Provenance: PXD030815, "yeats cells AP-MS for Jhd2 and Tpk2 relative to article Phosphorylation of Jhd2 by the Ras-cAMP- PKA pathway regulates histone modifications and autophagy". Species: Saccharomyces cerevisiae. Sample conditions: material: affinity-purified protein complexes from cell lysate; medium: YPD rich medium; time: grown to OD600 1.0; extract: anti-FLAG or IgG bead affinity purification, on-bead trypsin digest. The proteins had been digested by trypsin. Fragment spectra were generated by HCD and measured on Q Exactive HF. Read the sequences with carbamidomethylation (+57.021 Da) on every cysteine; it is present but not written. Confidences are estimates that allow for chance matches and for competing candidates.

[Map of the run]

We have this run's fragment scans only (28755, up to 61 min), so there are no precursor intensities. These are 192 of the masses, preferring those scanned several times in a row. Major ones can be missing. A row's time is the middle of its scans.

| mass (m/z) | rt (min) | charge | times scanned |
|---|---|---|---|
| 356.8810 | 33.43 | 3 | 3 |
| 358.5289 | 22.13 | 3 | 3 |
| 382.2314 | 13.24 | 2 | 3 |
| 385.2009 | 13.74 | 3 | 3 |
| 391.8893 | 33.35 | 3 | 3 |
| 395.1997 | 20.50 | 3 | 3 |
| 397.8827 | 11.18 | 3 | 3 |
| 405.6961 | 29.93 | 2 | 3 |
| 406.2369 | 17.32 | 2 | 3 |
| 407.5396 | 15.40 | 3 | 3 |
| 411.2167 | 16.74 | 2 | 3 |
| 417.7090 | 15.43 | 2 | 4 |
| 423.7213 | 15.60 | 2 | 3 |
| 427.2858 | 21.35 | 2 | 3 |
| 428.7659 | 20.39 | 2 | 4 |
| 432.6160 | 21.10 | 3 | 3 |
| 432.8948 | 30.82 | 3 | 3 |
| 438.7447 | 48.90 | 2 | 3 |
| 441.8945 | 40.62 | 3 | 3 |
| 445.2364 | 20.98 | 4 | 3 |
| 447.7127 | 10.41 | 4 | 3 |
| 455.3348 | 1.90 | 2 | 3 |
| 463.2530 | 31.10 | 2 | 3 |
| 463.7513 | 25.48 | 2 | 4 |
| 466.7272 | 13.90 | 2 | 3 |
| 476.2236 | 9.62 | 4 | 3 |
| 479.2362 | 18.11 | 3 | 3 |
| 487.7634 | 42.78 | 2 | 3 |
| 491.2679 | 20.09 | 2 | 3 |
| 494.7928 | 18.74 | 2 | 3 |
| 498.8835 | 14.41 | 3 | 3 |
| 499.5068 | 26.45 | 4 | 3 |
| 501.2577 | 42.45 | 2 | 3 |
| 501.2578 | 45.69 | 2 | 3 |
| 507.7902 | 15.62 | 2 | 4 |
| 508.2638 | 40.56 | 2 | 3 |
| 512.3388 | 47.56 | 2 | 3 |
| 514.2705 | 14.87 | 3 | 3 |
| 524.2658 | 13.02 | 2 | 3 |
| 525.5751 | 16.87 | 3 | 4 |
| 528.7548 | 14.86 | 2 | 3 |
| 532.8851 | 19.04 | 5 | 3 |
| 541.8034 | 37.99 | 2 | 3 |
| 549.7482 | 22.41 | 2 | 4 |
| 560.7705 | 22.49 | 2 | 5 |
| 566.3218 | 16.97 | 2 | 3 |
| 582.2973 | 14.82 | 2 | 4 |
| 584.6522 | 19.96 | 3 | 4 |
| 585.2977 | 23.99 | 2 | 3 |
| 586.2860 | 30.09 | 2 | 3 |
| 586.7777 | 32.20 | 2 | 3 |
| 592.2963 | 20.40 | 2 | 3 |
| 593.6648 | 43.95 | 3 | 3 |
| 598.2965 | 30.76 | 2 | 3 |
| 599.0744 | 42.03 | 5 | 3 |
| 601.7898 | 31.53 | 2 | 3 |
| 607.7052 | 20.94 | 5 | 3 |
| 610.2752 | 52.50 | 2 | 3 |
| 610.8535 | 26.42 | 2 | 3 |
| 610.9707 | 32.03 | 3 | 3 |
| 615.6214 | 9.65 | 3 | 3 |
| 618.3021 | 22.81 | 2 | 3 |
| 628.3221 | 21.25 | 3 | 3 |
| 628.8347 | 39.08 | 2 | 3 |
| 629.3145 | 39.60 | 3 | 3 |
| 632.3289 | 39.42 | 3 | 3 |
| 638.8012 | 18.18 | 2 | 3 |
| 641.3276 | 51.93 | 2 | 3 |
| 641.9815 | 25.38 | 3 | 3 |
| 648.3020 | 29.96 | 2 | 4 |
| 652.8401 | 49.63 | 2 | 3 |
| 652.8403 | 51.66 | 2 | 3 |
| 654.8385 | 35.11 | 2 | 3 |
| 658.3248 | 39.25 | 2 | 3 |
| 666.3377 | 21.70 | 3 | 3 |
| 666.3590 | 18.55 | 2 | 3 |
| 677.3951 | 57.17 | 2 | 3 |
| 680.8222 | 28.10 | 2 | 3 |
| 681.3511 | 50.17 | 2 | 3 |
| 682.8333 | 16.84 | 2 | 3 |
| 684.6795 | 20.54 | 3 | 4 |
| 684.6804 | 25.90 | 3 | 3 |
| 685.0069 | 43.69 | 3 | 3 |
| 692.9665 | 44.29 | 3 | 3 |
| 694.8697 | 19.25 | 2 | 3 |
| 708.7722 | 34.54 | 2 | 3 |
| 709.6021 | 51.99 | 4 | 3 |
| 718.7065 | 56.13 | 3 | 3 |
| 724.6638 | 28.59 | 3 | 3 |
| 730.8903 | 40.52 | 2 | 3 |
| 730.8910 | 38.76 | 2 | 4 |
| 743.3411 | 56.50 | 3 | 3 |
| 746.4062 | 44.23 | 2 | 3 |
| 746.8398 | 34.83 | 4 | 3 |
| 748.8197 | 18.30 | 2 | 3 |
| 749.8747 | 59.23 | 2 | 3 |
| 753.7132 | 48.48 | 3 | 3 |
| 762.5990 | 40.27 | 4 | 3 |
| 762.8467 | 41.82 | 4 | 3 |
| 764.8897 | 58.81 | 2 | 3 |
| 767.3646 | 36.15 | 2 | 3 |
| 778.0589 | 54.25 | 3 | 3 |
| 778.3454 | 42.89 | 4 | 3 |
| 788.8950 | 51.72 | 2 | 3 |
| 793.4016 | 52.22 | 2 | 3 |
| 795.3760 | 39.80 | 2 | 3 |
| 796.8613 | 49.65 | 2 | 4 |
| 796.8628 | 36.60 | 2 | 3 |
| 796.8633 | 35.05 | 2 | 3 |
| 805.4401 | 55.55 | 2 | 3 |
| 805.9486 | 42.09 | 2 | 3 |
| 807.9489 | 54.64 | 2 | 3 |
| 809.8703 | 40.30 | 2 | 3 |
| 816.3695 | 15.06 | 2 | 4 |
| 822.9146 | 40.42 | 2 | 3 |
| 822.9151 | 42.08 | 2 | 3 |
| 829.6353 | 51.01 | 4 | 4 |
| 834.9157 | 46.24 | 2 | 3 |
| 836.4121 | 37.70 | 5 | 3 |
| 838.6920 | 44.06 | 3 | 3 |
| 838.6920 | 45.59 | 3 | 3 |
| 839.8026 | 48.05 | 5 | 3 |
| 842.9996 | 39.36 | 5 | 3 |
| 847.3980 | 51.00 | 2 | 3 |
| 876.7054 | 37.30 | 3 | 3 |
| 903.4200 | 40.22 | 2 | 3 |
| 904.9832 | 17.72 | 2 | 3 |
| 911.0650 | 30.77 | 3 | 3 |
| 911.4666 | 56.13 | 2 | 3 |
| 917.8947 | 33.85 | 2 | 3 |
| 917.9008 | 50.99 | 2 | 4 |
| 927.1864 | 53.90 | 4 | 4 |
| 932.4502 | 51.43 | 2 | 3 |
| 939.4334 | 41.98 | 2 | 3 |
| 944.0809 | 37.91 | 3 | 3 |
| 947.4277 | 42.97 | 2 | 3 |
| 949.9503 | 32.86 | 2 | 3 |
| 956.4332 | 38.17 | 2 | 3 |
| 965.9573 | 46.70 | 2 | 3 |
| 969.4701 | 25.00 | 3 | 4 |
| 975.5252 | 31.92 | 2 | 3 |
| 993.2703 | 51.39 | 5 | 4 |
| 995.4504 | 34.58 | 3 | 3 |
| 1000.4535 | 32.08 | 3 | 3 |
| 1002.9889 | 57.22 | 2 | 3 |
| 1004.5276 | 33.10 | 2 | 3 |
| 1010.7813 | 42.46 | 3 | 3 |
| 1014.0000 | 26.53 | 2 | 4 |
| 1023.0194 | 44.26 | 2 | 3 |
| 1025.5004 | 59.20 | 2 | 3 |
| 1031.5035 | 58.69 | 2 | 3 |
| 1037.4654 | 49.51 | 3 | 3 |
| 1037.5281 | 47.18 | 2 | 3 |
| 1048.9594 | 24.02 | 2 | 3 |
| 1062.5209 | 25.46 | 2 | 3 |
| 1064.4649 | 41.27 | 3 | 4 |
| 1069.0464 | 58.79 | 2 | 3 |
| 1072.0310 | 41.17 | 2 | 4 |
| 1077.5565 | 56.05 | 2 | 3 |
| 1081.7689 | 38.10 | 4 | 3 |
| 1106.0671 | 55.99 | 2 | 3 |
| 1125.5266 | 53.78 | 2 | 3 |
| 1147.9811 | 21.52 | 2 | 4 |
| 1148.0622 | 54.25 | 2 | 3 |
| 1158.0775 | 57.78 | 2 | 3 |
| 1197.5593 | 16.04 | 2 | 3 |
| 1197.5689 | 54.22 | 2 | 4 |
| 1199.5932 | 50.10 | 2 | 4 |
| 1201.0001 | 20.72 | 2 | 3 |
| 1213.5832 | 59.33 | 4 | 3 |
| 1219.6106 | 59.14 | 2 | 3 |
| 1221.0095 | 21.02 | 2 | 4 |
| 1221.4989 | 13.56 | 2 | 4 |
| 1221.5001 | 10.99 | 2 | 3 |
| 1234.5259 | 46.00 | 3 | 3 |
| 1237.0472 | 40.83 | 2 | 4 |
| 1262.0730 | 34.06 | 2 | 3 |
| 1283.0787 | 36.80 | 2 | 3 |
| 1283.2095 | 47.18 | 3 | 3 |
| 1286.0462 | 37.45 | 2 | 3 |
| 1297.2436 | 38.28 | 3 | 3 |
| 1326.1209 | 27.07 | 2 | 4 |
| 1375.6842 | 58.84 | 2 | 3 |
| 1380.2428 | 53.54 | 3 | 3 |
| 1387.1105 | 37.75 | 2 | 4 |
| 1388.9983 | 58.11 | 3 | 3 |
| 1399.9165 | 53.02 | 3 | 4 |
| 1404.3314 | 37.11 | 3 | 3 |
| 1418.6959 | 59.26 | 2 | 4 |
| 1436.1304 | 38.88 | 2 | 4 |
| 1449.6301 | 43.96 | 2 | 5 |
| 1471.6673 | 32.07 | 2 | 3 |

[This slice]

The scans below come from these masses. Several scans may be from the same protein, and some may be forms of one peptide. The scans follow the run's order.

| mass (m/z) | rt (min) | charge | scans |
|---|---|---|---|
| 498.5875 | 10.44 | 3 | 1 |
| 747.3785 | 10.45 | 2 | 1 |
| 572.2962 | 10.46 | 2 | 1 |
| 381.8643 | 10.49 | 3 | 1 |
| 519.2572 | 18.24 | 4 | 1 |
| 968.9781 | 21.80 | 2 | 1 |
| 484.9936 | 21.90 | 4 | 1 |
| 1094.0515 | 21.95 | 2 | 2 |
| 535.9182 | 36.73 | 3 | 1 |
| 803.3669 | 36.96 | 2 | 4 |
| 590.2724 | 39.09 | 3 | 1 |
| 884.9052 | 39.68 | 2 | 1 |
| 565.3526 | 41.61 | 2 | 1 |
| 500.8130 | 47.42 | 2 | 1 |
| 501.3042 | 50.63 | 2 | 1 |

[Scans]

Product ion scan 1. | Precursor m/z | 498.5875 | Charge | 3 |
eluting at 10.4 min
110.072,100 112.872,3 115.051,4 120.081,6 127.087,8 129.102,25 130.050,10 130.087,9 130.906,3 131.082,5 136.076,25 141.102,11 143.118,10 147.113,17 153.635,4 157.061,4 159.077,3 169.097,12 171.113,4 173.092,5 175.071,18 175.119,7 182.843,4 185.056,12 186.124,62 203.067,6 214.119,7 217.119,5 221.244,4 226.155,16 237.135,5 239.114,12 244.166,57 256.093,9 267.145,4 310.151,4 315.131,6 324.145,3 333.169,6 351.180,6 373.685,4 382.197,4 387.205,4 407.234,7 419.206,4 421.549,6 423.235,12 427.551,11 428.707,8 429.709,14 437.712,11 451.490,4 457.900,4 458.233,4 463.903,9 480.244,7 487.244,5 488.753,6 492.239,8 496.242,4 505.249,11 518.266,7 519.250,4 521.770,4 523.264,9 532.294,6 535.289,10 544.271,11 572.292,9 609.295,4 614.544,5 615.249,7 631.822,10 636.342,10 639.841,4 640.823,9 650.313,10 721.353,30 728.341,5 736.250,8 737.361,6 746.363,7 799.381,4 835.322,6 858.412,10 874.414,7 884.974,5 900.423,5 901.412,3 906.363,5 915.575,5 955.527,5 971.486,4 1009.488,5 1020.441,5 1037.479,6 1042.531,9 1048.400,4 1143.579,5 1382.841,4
Best match: NVHTALHADQYPK [99%]
From: Histone demethylase JHD2 (JHD2, P47156)
Fragment assignments: [(147.113, "y1"), (244.166, "y2"), (407.234, "y3"), (535.289, "y4"), (650.313, "y5"), (721.353, "y6"), (858.412, "y7"), (429.709, "y7^2"), (971.486, "y8"), (1042.531, "y9"), (521.770, "y9^2"), (1143.579, "y10"), (572.292, "y10^2"), (640.823, "y11^2"), (427.551, "y11^3"), (214.119, "b2"), (351.180, "b3"), (523.264, "b5"), (636.342, "b6"), (387.205, "b7^2"), (480.244, "b9^2"), (544.271, "b10^2"), (129.102, "y1-H2O"), (130.087, "y1-NH3"), (226.155, "y2-H2O"), (518.266, "y4-NH3"), (631.822, "y11-H2O^2"), (333.169, "b3-H2O"), (505.249, "b5-H2O"), (186.124, "a2"), (173.092, "internal TA"), (237.135, "internal VH"), (239.114, "internal HT"), (310.151, "internal HTA"), (315.131, "internal ADQ"), (423.235, "internal HTAL"), (110.072, "immonium H"), (136.076, "immonium Y")]

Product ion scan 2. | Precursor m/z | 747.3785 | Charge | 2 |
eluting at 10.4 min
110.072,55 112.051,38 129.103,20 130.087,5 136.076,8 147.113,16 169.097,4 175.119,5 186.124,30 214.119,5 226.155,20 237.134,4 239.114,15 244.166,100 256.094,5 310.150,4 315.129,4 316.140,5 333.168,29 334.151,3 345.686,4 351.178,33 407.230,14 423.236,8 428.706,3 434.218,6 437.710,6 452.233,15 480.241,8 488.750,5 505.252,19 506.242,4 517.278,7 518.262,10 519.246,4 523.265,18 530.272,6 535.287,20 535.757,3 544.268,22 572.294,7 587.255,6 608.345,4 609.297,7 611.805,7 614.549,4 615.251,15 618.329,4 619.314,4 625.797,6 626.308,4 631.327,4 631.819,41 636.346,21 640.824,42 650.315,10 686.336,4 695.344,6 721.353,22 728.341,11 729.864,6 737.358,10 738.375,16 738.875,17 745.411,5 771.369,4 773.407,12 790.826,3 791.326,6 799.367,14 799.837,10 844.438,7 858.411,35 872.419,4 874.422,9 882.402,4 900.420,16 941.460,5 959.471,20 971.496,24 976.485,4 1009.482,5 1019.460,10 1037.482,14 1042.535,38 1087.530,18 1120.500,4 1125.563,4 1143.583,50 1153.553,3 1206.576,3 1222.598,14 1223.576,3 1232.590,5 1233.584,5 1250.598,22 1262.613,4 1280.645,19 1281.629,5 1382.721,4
Same neutral mass as scan 1, in a different charge state and at about the same time. Recurring here: scan 1's y5, y6, y7, y8, y9, y10, y10^2 and y11^2.
Best match: NVHTALHADQYPK [99%]
From: Histone demethylase JHD2 (JHD2, P47156)
Fragment assignments: [(147.113, "y1"), (244.166, "y2"), (407.230, "y3"), (535.287, "y4"), (650.315, "y5"), (721.353, "y6"), (858.411, "y7"), (971.496, "y8"), (1042.535, "y9"), (1143.583, "y10"), (572.294, "y10^2"), (1280.645, "y11"), (640.824, "y11^2"), (214.119, "b2"), (351.178, "b3"), (523.265, "b5"), (636.346, "b6"), (773.407, "b7"), (844.438, "b8"), (959.471, "b9"), (480.241, "b9^2"), (1087.530, "b10"), (544.268, "b10^2"), (1250.598, "b11"), (625.797, "b11^2"), (129.103, "y1-H2O"), (130.087, "y1-NH3"), (226.155, "y2-H2O"), (517.278, "y4-H2O"), (518.262, "y4-NH3"), (1125.563, "y10-H2O"), (631.819, "y11-H2O^2"), (333.168, "b3-H2O"), (334.151, "b3-NH3"), (434.218, "b4-H2O"), (505.252, "b5-H2O"), (506.242, "b5-NH3"), (941.460, "b9-H2O"), (535.757, "b10-NH3^2"), (1232.590, "b11-H2O"), (186.124, "a2"), (745.411, "a7"), (1222.598, "a11"), (738.375, "p-H2O^2"), (237.134, "internal VH"), (239.114, "internal HT"), (310.150, "internal HTA"), (315.129, "internal ADQ"), (423.236, "internal HTAL"), (110.072, "immonium H"), (136.076, "immonium Y"), (738.875, "p-H2O^2 M+1"), (1233.584, "b11-H2O M+1")]

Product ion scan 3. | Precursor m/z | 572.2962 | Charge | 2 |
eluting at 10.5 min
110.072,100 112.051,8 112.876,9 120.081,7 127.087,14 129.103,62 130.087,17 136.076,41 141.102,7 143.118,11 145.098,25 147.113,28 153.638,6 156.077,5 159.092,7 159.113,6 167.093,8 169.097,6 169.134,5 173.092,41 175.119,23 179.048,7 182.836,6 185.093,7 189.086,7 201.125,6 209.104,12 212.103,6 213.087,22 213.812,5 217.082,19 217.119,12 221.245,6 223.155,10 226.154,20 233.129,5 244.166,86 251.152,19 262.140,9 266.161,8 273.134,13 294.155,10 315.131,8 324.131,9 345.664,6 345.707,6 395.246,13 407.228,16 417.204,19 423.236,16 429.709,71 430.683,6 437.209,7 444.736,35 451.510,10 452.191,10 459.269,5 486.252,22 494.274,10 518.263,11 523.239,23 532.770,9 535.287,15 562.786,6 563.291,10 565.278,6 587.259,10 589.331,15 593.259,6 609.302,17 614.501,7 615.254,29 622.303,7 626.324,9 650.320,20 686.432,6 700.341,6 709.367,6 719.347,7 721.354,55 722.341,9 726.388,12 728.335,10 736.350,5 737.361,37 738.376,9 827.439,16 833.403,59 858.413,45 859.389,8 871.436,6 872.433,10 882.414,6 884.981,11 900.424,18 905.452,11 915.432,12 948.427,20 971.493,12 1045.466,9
Compared with scan 1, this peptide measures about 350.16 Da lighter. Recurring here: that scan's y2, y3, y4, y5, y6, y7, y7^2 and y8.
Best match: TALHADQYPK [90%]
From: Histone demethylase JHD2 (JHD2, P47156)
Fragment assignments: [(147.113, "y1"), (244.166, "y2"), (407.228, "y3"), (535.287, "y4"), (650.320, "y5"), (721.354, "y6"), (858.413, "y7"), (429.709, "y7^2"), (971.493, "y8"), (486.252, "y8^2"), (173.092, "b2"), (423.236, "b4"), (494.274, "b5"), (609.302, "b6"), (737.361, "b7"), (900.424, "b8"), (129.103, "y1-H2O"), (130.087, "y1-NH3"), (226.154, "y2-H2O"), (518.263, "y4-NH3"), (719.347, "b7-H2O"), (882.414, "b8-H2O"), (145.098, "a2"), (709.367, "a7"), (872.433, "a8"), (563.291, "p-H2O^2"), (209.104, "internal HA"), (223.155, "internal LH-CO"), (251.152, "internal LH"), (315.131, "internal ADQ"), (324.131, "internal HAD"), (452.191, "internal HADQ"), (110.072, "immonium H"), (136.076, "immonium Y")]

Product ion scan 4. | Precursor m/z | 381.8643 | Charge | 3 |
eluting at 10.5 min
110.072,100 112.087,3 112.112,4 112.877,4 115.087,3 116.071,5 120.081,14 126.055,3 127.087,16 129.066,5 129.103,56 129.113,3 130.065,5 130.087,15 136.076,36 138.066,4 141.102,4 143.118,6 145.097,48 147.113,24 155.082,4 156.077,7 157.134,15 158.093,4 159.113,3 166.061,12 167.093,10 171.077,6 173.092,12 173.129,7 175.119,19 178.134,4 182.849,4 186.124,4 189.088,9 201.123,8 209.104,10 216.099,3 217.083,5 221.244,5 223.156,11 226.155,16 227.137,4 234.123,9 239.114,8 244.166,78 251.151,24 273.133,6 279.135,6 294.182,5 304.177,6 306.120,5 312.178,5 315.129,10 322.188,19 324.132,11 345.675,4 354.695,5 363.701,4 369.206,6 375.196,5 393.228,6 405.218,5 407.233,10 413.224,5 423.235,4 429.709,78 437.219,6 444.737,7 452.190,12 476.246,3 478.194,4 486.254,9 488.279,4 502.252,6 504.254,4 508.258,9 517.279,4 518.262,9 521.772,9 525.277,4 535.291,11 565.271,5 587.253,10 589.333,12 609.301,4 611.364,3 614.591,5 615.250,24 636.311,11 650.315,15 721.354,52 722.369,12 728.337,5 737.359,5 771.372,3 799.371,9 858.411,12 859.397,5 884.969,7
Same neutral mass as scan 3, in a different charge state and at about the same time. Shared peaks include that scan's y2, y3, y4, y5, y6, y7, y7^2 and y8^2.
Best match: TALHADQYPK [99%]
From: Histone demethylase JHD2 (JHD2, P47156)
Fragment assignments: [(147.113, "y1"), (244.166, "y2"), (407.233, "y3"), (535.291, "y4"), (650.315, "y5"), (721.354, "y6"), (858.411, "y7"), (429.709, "y7^2"), (486.254, "y8^2"), (521.772, "y9^2"), (173.092, "b2"), (423.235, "b4"), (609.301, "b6"), (737.359, "b7"), (129.103, "y1-H2O"), (130.087, "y1-NH3"), (226.155, "y2-H2O"), (227.137, "y2-NH3"), (517.279, "y4-H2O"), (518.262, "y4-NH3"), (155.082, "b2-H2O"), (145.097, "a2"), (209.104, "internal HA"), (223.156, "internal LH-CO"), (251.151, "internal LH"), (315.129, "internal ADQ"), (322.188, "internal ALH"), (324.132, "internal HAD"), (393.228, "internal ALHA"), (452.190, "internal HADQ"), (478.194, "internal ADQY"), (110.072, "immonium H"), (136.076, "immonium Y")]

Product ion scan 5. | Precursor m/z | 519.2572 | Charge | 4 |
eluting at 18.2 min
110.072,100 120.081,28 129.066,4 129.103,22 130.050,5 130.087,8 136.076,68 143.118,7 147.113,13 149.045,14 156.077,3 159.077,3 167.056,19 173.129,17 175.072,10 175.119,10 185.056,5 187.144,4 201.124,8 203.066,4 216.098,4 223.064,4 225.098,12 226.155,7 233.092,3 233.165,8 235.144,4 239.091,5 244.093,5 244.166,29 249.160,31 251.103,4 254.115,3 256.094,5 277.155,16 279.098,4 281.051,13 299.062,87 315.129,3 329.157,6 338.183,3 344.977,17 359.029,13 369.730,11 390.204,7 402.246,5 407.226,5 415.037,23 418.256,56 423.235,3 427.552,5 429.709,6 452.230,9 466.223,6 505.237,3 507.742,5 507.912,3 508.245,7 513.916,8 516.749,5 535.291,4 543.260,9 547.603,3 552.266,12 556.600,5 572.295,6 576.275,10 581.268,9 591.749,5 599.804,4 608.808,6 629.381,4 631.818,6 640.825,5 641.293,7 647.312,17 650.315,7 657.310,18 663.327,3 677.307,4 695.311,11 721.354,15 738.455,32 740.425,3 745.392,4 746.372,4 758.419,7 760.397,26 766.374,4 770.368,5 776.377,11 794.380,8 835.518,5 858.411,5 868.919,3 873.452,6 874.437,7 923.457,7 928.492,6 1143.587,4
Compared with scan 2, the neutral mass is about 580.26 Da heavier. The peaks in common include that scan's y3, y4, y5, y6, y7, y10, y10^2 and y11^2. Shifted by that mass, divided by the ion's charge: scan 2's b2 to 794.380 (b7 here), b9^2 to 770.368 (b14^2 here).
Best match: HSLNENVHTALHADQYPK [99%]
From: Histone demethylase JHD2 (JHD2, P47156)
Fragment assignments: [(147.113, "y1"), (244.166, "y2"), (407.226, "y3"), (535.291, "y4"), (650.315, "y5"), (721.354, "y6"), (858.411, "y7"), (429.709, "y7^2"), (1143.587, "y10"), (572.295, "y10^2"), (640.825, "y11^2"), (427.552, "y11^3"), (868.919, "y15^2"), (225.098, "b2"), (338.183, "b3"), (452.230, "b4"), (581.268, "b5"), (695.311, "b6"), (794.380, "b7"), (466.223, "b8^2"), (516.749, "b9^2"), (552.266, "b10^2"), (608.808, "b11^2"), (770.368, "b14^2"), (513.916, "b14^3"), (556.600, "b15^3"), (129.103, "y1-H2O"), (130.087, "y1-NH3"), (226.155, "y2-H2O"), (390.204, "y3-NH3"), (631.818, "y11-H2O^2"), (677.307, "b6-H2O"), (776.377, "b7-H2O"), (507.742, "b9-H2O^2"), (543.260, "b10-H2O^2"), (599.804, "b11-H2O^2"), (315.129, "internal ADQ"), (423.235, "internal HTAL"), (110.072, "immonium H"), (136.076, "immonium Y")]

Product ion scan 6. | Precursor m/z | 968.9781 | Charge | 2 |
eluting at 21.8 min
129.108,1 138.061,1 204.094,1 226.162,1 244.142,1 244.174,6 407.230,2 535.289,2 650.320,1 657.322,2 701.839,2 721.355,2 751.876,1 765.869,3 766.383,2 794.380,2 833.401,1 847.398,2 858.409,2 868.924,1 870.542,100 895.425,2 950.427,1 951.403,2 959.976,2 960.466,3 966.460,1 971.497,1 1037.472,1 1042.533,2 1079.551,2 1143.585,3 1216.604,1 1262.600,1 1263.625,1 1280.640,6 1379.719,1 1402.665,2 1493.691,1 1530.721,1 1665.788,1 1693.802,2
Compared with scan 5, this peptide measures about 137.06 Da lighter. The peaks in common include that scan's y3, y4, y5, y6, y7, y10 and y15^2. Moved by the same mass, divided by the ion's charge: scan 5's b7 to 657.322 (b6 here), b14^2 to 701.839 (b13^2 here).
Best match: SLNENVHTALHADQYPK [99%]
From: Histone demethylase JHD2 (JHD2, P47156)
Fragment assignments: [(407.230, "y3"), (535.289, "y4"), (650.320, "y5"), (721.355, "y6"), (858.409, "y7"), (971.497, "y8"), (1042.533, "y9"), (1143.585, "y10"), (1280.640, "y11"), (1379.719, "y12"), (868.924, "y15^2"), (657.322, "b6"), (794.380, "b7"), (895.425, "b8"), (966.460, "b9"), (1079.551, "b10"), (1216.604, "b11"), (1402.665, "b13"), (701.839, "b13^2"), (1530.721, "b14"), (765.869, "b14^2"), (1693.802, "b15"), (847.398, "b15^2"), (1263.625, "y11-NH3"), (766.383, "a7"), (959.976, "p-H2O^2"), (960.466, "p-NH3^2")]

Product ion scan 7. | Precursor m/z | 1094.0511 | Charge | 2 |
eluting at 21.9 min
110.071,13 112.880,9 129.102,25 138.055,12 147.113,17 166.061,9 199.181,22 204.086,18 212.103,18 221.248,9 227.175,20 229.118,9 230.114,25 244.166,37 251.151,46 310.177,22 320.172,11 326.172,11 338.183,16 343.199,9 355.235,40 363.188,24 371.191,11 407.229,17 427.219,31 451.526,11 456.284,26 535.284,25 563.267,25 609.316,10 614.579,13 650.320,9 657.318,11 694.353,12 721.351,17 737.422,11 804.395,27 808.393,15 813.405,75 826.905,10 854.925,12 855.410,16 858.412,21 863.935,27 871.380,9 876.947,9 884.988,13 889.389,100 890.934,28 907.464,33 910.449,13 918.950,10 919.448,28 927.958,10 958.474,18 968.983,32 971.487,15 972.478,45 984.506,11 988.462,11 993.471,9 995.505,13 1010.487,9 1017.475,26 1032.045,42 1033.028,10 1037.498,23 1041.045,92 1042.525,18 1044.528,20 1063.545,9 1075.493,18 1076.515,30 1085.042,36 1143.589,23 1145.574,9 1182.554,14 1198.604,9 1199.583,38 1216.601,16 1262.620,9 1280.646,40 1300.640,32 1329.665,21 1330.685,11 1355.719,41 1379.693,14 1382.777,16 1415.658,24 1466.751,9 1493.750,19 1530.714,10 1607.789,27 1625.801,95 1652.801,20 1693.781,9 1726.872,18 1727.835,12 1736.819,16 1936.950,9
Against scan 5, the neutral mass is about 113.09 Da heavier. Recurring here: that scan's y1, y2, y3, y4, y5, y6, y7 and y10. Moved by the same mass, divided by the ion's charge: that scan's b2 to 338.183 (b3 here), b5 to 694.353 (b6 here), b6 to 808.393 (b7 here), b7 to 907.464 (b8 here), b14^2 to 826.905 (b15^2 here).
Best match: LHSLNENVHTALHADQYPK [99%]
From: Histone demethylase JHD2 (JHD2, P47156)
Fragment assignments: [(147.113, "y1"), (244.166, "y2"), (407.229, "y3"), (535.284, "y4"), (650.320, "y5"), (721.351, "y6"), (858.412, "y7"), (971.487, "y8"), (1042.525, "y9"), (1143.589, "y10"), (1280.646, "y11"), (1379.693, "y12"), (1493.750, "y13"), (1736.819, "y15"), (1936.950, "y17"), (968.983, "y17^2"), (1037.498, "y18^2"), (251.151, "b2"), (338.183, "b3"), (694.353, "b6"), (808.393, "b7"), (907.464, "b8"), (1044.528, "b9"), (1145.574, "b10"), (1216.601, "b11"), (1329.665, "b12"), (1466.751, "b13"), (1652.801, "b15"), (826.905, "b15^2"), (890.934, "b16^2"), (972.478, "b17^2"), (129.102, "y1-H2O"), (1262.620, "y11-H2O"), (320.172, "b3-H2O"), (1198.604, "b11-H2O"), (1199.583, "b11-NH3"), (1085.042, "p-H2O^2"), (110.071, "immonium H")]

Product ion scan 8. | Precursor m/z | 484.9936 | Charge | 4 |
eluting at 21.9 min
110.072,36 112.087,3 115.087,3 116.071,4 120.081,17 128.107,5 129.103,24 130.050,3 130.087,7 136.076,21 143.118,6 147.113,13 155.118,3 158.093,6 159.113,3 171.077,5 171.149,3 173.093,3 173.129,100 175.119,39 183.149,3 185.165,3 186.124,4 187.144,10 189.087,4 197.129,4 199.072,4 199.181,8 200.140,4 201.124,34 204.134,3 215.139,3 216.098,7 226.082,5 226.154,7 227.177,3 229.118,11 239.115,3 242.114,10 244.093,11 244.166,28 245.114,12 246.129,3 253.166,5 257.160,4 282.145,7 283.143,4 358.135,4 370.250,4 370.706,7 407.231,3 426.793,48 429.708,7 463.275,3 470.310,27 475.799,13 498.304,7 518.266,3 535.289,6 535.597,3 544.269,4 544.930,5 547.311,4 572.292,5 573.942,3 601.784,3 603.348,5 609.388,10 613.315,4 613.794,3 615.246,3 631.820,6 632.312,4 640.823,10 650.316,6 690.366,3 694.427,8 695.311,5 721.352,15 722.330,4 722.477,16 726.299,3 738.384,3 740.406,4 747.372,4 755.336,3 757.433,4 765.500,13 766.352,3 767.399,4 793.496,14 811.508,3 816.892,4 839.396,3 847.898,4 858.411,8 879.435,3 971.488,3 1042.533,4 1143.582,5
The same neutral mass as scan 6, at another charge and at about the same time. Recurring here: that scan's y3, y4, y5, y6, y7, y8, y9 and y10.
Best match: SLNENVHTALHADQYPK [99%]
From: Histone demethylase JHD2 (JHD2, P47156)
Fragment assignments: [(147.113, "y1"), (244.166, "y2"), (407.231, "y3"), (535.289, "y4"), (650.316, "y5"), (721.352, "y6"), (858.411, "y7"), (429.708, "y7^2"), (971.488, "y8"), (1042.533, "y9"), (1143.582, "y10"), (572.292, "y10^2"), (640.823, "y11^2"), (747.372, "y13^2"), (201.124, "b2"), (129.103, "y1-H2O"), (130.087, "y1-NH3"), (226.154, "y2-H2O"), (518.266, "y4-NH3"), (631.820, "y11-H2O^2"), (173.129, "a2"), (358.135, "internal NEN"), (110.072, "immonium H"), (136.076, "immonium Y")]

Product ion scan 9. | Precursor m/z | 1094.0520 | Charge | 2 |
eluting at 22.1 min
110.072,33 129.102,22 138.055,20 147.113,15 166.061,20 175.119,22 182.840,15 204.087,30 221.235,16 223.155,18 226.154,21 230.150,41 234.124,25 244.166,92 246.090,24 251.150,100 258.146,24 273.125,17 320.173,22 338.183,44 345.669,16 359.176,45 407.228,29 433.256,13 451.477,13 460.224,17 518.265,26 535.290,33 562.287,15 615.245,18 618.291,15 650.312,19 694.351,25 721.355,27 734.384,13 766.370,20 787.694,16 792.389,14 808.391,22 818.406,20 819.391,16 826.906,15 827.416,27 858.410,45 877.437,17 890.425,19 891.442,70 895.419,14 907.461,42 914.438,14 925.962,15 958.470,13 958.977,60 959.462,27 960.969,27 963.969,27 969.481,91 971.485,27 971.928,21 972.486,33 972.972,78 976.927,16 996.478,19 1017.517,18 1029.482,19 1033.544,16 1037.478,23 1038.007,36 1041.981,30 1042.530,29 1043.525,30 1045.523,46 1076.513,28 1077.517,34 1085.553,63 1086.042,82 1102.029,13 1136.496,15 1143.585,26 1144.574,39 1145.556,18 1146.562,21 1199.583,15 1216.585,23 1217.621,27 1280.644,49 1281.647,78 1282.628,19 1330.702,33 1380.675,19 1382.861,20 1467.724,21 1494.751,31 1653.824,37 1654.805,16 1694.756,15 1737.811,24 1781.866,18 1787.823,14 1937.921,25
Same precursor as scan 7 and at about the same time. The peaks in common include that scan's y4, y5, y6, y7, y8, y9, y10 and y11.
Best match: LHSLNENVHTALHADQYPK [99%]
From: Histone demethylase JHD2 (JHD2, P47156)
Fragment assignments: [(147.113, "y1"), (244.166, "y2"), (407.228, "y3"), (535.290, "y4"), (650.312, "y5"), (721.355, "y6"), (858.410, "y7"), (971.485, "y8"), (1042.530, "y9"), (1143.585, "y10"), (1280.644, "y11"), (251.150, "b2"), (338.183, "b3"), (694.351, "b6"), (808.391, "b7"), (907.461, "b8"), (1145.556, "b10"), (1216.585, "b11"), (826.906, "b15^2"), (972.486, "b17^2"), (129.102, "y1-H2O"), (226.154, "y2-H2O"), (518.265, "y4-NH3"), (320.173, "b3-H2O"), (433.256, "b4-H2O"), (890.425, "b8-NH3"), (1199.583, "b11-NH3"), (818.406, "b15-NH3^2"), (963.969, "b17-NH3^2"), (223.155, "a2"), (1085.553, "p-NH3^2"), (110.072, "immonium H"), (1043.525, "y9 M+1"), (1146.562, "b10 M+1")]

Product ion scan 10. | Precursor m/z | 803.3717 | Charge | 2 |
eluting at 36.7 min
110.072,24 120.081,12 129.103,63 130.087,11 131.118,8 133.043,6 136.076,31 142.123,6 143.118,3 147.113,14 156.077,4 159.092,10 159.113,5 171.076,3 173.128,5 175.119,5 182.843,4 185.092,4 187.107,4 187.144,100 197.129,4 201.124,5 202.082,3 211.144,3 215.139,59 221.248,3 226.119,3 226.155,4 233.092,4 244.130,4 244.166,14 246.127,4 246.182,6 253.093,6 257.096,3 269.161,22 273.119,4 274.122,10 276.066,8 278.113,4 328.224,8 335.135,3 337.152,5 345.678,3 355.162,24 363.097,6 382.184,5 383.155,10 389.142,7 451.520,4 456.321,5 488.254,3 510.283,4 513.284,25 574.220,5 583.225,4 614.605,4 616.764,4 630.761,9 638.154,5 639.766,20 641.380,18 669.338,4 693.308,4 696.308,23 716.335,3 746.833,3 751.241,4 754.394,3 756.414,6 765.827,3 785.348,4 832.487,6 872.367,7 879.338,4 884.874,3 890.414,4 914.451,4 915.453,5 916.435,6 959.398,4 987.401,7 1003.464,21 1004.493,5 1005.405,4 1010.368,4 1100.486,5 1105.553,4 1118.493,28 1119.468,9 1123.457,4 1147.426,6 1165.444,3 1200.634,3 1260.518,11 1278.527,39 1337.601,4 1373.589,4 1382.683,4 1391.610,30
Best match: TILCDSCDKPFHI [99%]
From: Histone demethylase JHD2 (JHD2, P47156)
Fragment assignments: [(269.161, "y2"), (513.284, "y4"), (641.380, "y5"), (916.435, "y7"), (1003.464, "y8"), (1118.493, "y9"), (1278.527, "y10"), (639.766, "y10^2"), (1391.610, "y11"), (696.308, "y11^2"), (215.139, "b2"), (328.224, "b3"), (488.254, "b4"), (1100.486, "y9-H2O"), (1260.518, "y10-H2O"), (630.761, "y10-H2O^2"), (1373.589, "y11-H2O"), (197.129, "b2-H2O"), (187.144, "a2"), (226.155, "internal KP"), (244.130, "internal DK"), (246.127, "internal LC-CO"), (274.122, "internal LC"), (276.066, "internal CD"), (363.097, "internal CDS"), (510.283, "internal KPFH"), (110.072, "immonium H"), (120.081, "immonium F"), (133.043, "immonium C(cam)")]

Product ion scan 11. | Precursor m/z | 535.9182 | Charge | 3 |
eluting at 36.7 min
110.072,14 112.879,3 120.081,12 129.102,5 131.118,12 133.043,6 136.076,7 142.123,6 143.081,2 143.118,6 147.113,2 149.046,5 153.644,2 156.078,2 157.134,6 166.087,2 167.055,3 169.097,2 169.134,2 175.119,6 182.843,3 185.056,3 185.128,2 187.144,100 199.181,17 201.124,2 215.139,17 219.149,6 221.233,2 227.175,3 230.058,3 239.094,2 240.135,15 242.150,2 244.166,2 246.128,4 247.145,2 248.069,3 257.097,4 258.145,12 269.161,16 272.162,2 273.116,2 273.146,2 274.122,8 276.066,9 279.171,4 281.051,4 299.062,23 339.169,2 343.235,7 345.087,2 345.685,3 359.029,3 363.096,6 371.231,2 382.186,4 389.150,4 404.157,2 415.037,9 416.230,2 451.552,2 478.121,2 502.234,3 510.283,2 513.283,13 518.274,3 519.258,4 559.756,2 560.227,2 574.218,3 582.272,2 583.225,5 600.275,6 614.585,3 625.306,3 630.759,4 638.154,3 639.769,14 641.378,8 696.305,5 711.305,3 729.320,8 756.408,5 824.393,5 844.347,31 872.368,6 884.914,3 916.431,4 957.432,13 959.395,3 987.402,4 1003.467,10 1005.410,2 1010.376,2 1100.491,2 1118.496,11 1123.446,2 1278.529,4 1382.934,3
The same neutral mass as scan 10, in a different charge state and at about the same time. The peaks in common include that scan's y4, y5, y7, y8, y9, y10, y10^2 and y11^2.
Best match: TILCDSCDKPFHI [99%]
From: Histone demethylase JHD2 (JHD2, P47156)
Fragment assignments: [(269.161, "y2"), (416.230, "y3"), (513.283, "y4"), (641.378, "y5"), (756.408, "y6"), (916.431, "y7"), (1003.467, "y8"), (502.234, "y8^2"), (1118.496, "y9"), (559.756, "y9^2"), (1278.529, "y10"), (639.769, "y10^2"), (696.305, "y11^2"), (215.139, "b2"), (1100.491, "y9-H2O"), (630.759, "y10-H2O^2"), (729.320, "b12-NH3^2"), (187.144, "a2"), (199.181, "internal IL-CO"), (227.175, "internal IL"), (230.058, "internal SC-H2O"), (246.128, "internal LC-CO"), (248.069, "internal SC"), (274.122, "internal LC"), (276.066, "internal CD"), (345.087, "internal CDS-H2O"), (363.096, "internal CDS"), (382.186, "internal PFH"), (389.150, "internal LCD"), (404.157, "internal CDK"), (510.283, "internal KPFH"), (110.072, "immonium H"), (120.081, "immonium F"), (133.043, "immonium C(cam)")]

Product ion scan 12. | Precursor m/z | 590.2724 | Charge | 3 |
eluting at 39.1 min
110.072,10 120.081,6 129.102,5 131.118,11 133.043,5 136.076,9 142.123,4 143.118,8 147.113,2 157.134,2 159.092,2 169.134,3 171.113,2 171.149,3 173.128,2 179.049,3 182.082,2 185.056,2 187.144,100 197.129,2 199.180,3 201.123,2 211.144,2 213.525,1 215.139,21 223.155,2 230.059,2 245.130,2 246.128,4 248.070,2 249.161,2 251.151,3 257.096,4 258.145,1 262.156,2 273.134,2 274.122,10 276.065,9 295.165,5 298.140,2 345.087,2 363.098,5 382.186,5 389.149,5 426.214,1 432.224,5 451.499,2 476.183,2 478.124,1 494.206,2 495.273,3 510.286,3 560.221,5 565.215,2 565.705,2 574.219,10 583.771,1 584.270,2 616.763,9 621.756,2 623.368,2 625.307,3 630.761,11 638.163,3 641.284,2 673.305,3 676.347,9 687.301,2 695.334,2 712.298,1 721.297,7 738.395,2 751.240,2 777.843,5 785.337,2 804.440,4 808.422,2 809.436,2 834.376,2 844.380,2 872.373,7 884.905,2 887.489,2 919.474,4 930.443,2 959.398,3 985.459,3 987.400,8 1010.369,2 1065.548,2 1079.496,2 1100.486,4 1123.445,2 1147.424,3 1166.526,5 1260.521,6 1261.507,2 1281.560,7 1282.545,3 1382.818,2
Relative to scan 11, the neutral mass is about 163.06 Da heavier. Recurring here: that scan's b2. Moved by the same mass: that scan's y2 to 432.224 (y3 here), y4 to 676.347 (y5 here), y5 to 804.440 (y6 here), y6 to 919.474 (y7 here), y7 to 1079.496 (y8 here).
Best match: TILCDSCDKPFHIY [99%]
From: Histone demethylase JHD2 (JHD2, P47156)
Fragment assignments: [(182.082, "y1"), (295.165, "y2"), (432.224, "y3"), (676.347, "y5"), (804.440, "y6"), (919.474, "y7"), (1079.496, "y8"), (1166.526, "y9"), (583.771, "y9^2"), (1281.560, "y10"), (641.284, "y10^2"), (721.297, "y11^2"), (777.843, "y12^2"), (834.376, "y13^2"), (215.139, "b2"), (712.298, "y11-H2O^2"), (197.129, "b2-H2O"), (187.144, "a2"), (584.270, "p-H2O^3"), (884.905, "p^2"), (223.155, "internal HI-CO"), (230.059, "internal SC-H2O"), (245.130, "internal PF"), (246.128, "internal LC-CO"), (248.070, "internal SC"), (251.151, "internal HI"), (274.122, "internal LC"), (276.065, "internal CD"), (345.087, "internal CDS-H2O"), (363.098, "internal CDS"), (382.186, "internal PFH"), (389.149, "internal LCD"), (476.183, "internal LCDS"), (478.124, "internal DSCD"), (495.273, "internal PFHI"), (510.286, "internal KPFH"), (110.072, "immonium H"), (120.081, "immonium F"), (133.043, "immonium C(cam)"), (136.076, "immonium Y")]

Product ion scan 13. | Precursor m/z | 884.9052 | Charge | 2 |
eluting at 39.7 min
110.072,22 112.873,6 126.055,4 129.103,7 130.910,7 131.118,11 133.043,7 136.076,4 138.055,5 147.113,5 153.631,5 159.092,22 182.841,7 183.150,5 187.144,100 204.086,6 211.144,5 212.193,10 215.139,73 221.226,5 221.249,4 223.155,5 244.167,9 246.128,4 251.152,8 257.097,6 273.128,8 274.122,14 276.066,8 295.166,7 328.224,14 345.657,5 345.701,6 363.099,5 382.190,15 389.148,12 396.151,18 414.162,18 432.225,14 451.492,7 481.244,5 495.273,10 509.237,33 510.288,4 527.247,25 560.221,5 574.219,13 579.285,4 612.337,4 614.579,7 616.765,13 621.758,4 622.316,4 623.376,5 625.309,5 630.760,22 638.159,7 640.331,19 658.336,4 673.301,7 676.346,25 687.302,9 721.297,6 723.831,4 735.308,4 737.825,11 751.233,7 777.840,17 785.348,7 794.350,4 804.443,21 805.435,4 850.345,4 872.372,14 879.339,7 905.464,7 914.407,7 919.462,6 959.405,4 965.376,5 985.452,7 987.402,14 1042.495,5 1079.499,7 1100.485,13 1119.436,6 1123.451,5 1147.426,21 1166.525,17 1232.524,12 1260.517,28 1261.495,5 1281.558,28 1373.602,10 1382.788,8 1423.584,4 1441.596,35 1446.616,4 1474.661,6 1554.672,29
The same neutral mass as scan 12, at another charge. Recurring here: that scan's y5, y6, y7, y8, y9, y10, y11^2 and y12^2.
Best match: TILCDSCDKPFHIY [99%]
From: Histone demethylase JHD2 (JHD2, P47156)
Fragment assignments: [(295.166, "y2"), (432.225, "y3"), (676.346, "y5"), (804.443, "y6"), (919.462, "y7"), (1079.499, "y8"), (1166.525, "y9"), (1281.558, "y10"), (1441.596, "y11"), (721.297, "y11^2"), (1554.672, "y12"), (777.840, "y12^2"), (215.139, "b2"), (328.224, "b3"), (850.345, "b7"), (965.376, "b8"), (1474.661, "b12"), (737.825, "b12^2"), (1423.584, "y11-H2O"), (187.144, "a2"), (223.155, "internal HI-CO"), (246.128, "internal LC-CO"), (251.152, "internal HI"), (274.122, "internal LC"), (276.066, "internal CD"), (363.099, "internal CDS"), (382.190, "internal PFH"), (389.148, "internal LCD"), (495.273, "internal PFHI"), (110.072, "immonium H"), (133.043, "immonium C(cam)"), (136.076, "immonium Y")]

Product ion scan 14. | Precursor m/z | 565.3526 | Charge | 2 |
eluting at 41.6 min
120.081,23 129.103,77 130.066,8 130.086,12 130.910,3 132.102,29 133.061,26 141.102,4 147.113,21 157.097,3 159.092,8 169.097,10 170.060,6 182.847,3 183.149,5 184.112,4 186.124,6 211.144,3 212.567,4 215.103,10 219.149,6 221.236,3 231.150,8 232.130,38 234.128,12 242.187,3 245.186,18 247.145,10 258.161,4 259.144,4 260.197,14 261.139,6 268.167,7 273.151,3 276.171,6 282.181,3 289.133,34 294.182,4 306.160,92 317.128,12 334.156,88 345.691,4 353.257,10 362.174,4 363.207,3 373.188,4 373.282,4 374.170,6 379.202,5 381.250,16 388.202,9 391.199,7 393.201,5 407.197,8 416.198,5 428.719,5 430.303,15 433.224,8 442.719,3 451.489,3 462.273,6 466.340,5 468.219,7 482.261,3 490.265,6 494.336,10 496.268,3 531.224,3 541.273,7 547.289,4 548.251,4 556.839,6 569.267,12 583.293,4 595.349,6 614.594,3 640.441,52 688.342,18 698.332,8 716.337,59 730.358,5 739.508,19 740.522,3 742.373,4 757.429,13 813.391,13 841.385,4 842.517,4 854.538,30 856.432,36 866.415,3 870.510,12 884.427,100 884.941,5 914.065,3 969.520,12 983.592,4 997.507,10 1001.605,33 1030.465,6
Best match: KFN[Deamidated]VPIGLLK [99%]
From: Histone demethylase JHD2 (JHD2, P47156)
Fragment assignments: [(147.113, "y1"), (260.197, "y2"), (373.282, "y3"), (430.303, "y4"), (640.441, "y6"), (739.508, "y7"), (854.538, "y8"), (1001.605, "y9"), (276.171, "b2"), (391.199, "b3"), (490.265, "b4"), (757.429, "b7"), (870.510, "b8"), (983.592, "b9"), (129.103, "y1-H2O"), (130.086, "y1-NH3"), (242.187, "y2-H2O"), (258.161, "b2-H2O"), (259.144, "b2-NH3"), (373.188, "b3-H2O"), (374.170, "b3-NH3"), (363.207, "a3"), (462.273, "a4"), (842.517, "a8"), (556.839, "p-NH3^2"), (268.167, "internal PIG"), (362.174, "internal FN[Deamidated]V"), (381.250, "internal PIGL"), (494.336, "internal PIGLL"), (120.081, "immonium F")]

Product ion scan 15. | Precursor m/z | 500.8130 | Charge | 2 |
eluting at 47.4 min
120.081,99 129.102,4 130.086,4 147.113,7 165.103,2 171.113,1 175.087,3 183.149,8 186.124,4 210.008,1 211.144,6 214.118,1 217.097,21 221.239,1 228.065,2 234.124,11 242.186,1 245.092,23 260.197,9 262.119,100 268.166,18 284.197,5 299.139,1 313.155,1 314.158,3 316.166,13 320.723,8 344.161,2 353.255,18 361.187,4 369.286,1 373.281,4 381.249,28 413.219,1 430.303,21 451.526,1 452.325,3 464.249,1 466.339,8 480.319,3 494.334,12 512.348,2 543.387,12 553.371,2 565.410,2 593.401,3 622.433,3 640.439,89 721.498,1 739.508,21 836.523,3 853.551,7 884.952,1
Relative to scan 14, this peptide measures about 129.08 Da lighter. Recurring here: that scan's y1, y2, y3, y4, y6 and y7. Moved by the same mass: scan 14's b3 to 262.119 (b2 here), b4 to 361.187 (b3 here).
Best match: FNVPIGLLK [99%]
From: Histone demethylase JHD2 (JHD2, P47156)
Fragment assignments: [(147.113, "y1"), (260.197, "y2"), (373.281, "y3"), (430.303, "y4"), (543.387, "y5"), (640.439, "y6"), (320.723, "y6^2"), (739.508, "y7"), (853.551, "y8"), (262.119, "b2"), (361.187, "b3"), (129.102, "y1-H2O"), (130.086, "y1-NH3"), (242.186, "y2-H2O"), (836.523, "y8-NH3"), (245.092, "b2-NH3"), (344.161, "b3-NH3"), (234.124, "a2"), (171.113, "internal IG"), (183.149, "internal PI-CO"), (186.124, "internal NV-CO"), (211.144, "internal PI"), (214.118, "internal NV"), (268.166, "internal PIG"), (284.197, "internal IGL"), (381.249, "internal PIGL"), (494.334, "internal PIGLL"), (120.081, "immonium F")]

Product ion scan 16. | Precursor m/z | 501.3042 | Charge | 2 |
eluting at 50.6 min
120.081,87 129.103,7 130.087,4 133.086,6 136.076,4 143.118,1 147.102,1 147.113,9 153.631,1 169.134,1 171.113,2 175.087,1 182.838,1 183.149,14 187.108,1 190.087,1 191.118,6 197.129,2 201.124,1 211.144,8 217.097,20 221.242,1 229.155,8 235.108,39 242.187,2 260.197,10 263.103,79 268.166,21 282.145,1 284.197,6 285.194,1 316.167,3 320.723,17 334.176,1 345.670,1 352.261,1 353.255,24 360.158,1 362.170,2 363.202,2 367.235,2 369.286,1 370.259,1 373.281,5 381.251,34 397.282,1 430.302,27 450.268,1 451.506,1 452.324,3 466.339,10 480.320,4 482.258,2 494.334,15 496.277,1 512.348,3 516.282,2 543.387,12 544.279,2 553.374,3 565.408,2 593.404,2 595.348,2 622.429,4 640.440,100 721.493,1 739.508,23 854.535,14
Against scan 15, this peptide measures about 0.98 Da heavier. Recurring here: that scan's y1, y2, y3, y4, y5, y6, y6^2 and y7. Moved by the same mass: that scan's b2 to 263.103, b3 to 362.170, y8 to 854.535.
Best match: FN[Deamidated]VPIGLLK [99%]
From: Histone demethylase JHD2 (JHD2, P47156)
Fragment assignments: [(147.113, "y1"), (260.197, "y2"), (373.281, "y3"), (430.302, "y4"), (543.387, "y5"), (640.440, "y6"), (320.723, "y6^2"), (739.508, "y7"), (370.259, "y7^2"), (854.535, "y8"), (263.103, "b2"), (362.170, "b3"), (129.103, "y1-H2O"), (130.087, "y1-NH3"), (242.187, "y2-H2O"), (235.108, "a2"), (334.176, "a3"), (143.118, "internal IG-CO"), (169.134, "internal VP-CO"), (171.113, "internal IG"), (183.149, "internal PI-CO"), (197.129, "internal VP"), (211.144, "internal PI"), (268.166, "internal PIG"), (284.197, "internal IGL"), (367.235, "internal VPIG"), (381.251, "internal PIGL"), (397.282, "internal IGLL"), (494.334, "internal PIGLL"), (120.081, "immonium F")]

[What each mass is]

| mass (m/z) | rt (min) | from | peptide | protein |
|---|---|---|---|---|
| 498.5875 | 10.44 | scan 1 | NVHTALHADQYPK | JHD2 |
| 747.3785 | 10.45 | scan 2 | NVHTALHADQYPK | JHD2 |
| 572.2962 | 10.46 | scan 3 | TALHADQYPK | JHD2 |
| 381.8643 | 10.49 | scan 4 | TALHADQYPK | JHD2 |
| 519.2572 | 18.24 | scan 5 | HSLNENVHTALHADQYPK | JHD2 |
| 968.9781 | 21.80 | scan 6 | SLNENVHTALHADQYPK | JHD2 |
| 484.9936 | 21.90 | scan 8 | SLNENVHTALHADQYPK | JHD2 |
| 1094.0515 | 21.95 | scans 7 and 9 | LHSLNENVHTALHADQYPK | JHD2 |
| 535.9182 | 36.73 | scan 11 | TILCDSCDKPFHI | JHD2 |
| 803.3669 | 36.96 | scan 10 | TILCDSCDKPFHI | JHD2 |
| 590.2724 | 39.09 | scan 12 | TILCDSCDKPFHIY | JHD2 |
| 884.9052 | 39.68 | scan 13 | TILCDSCDKPFHIY | JHD2 |
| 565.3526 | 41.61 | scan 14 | KFN[Deamidated]VPIGLLK | JHD2 |
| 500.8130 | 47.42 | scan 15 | FNVPIGLLK | JHD2 |
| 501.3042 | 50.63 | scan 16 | FN[Deamidated]VPIGLLK | JHD2 |

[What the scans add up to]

- Scans 1, 2, 3, 4, 5, 6, 7, 8, 9, 10, 11, 12, 13, 14, 15 and 16: 9 peptides of Histone demethylase JHD2 (JHD2, P47156). These scans cover residues 167-176, 190-208 and 250-263 of its 728 residues.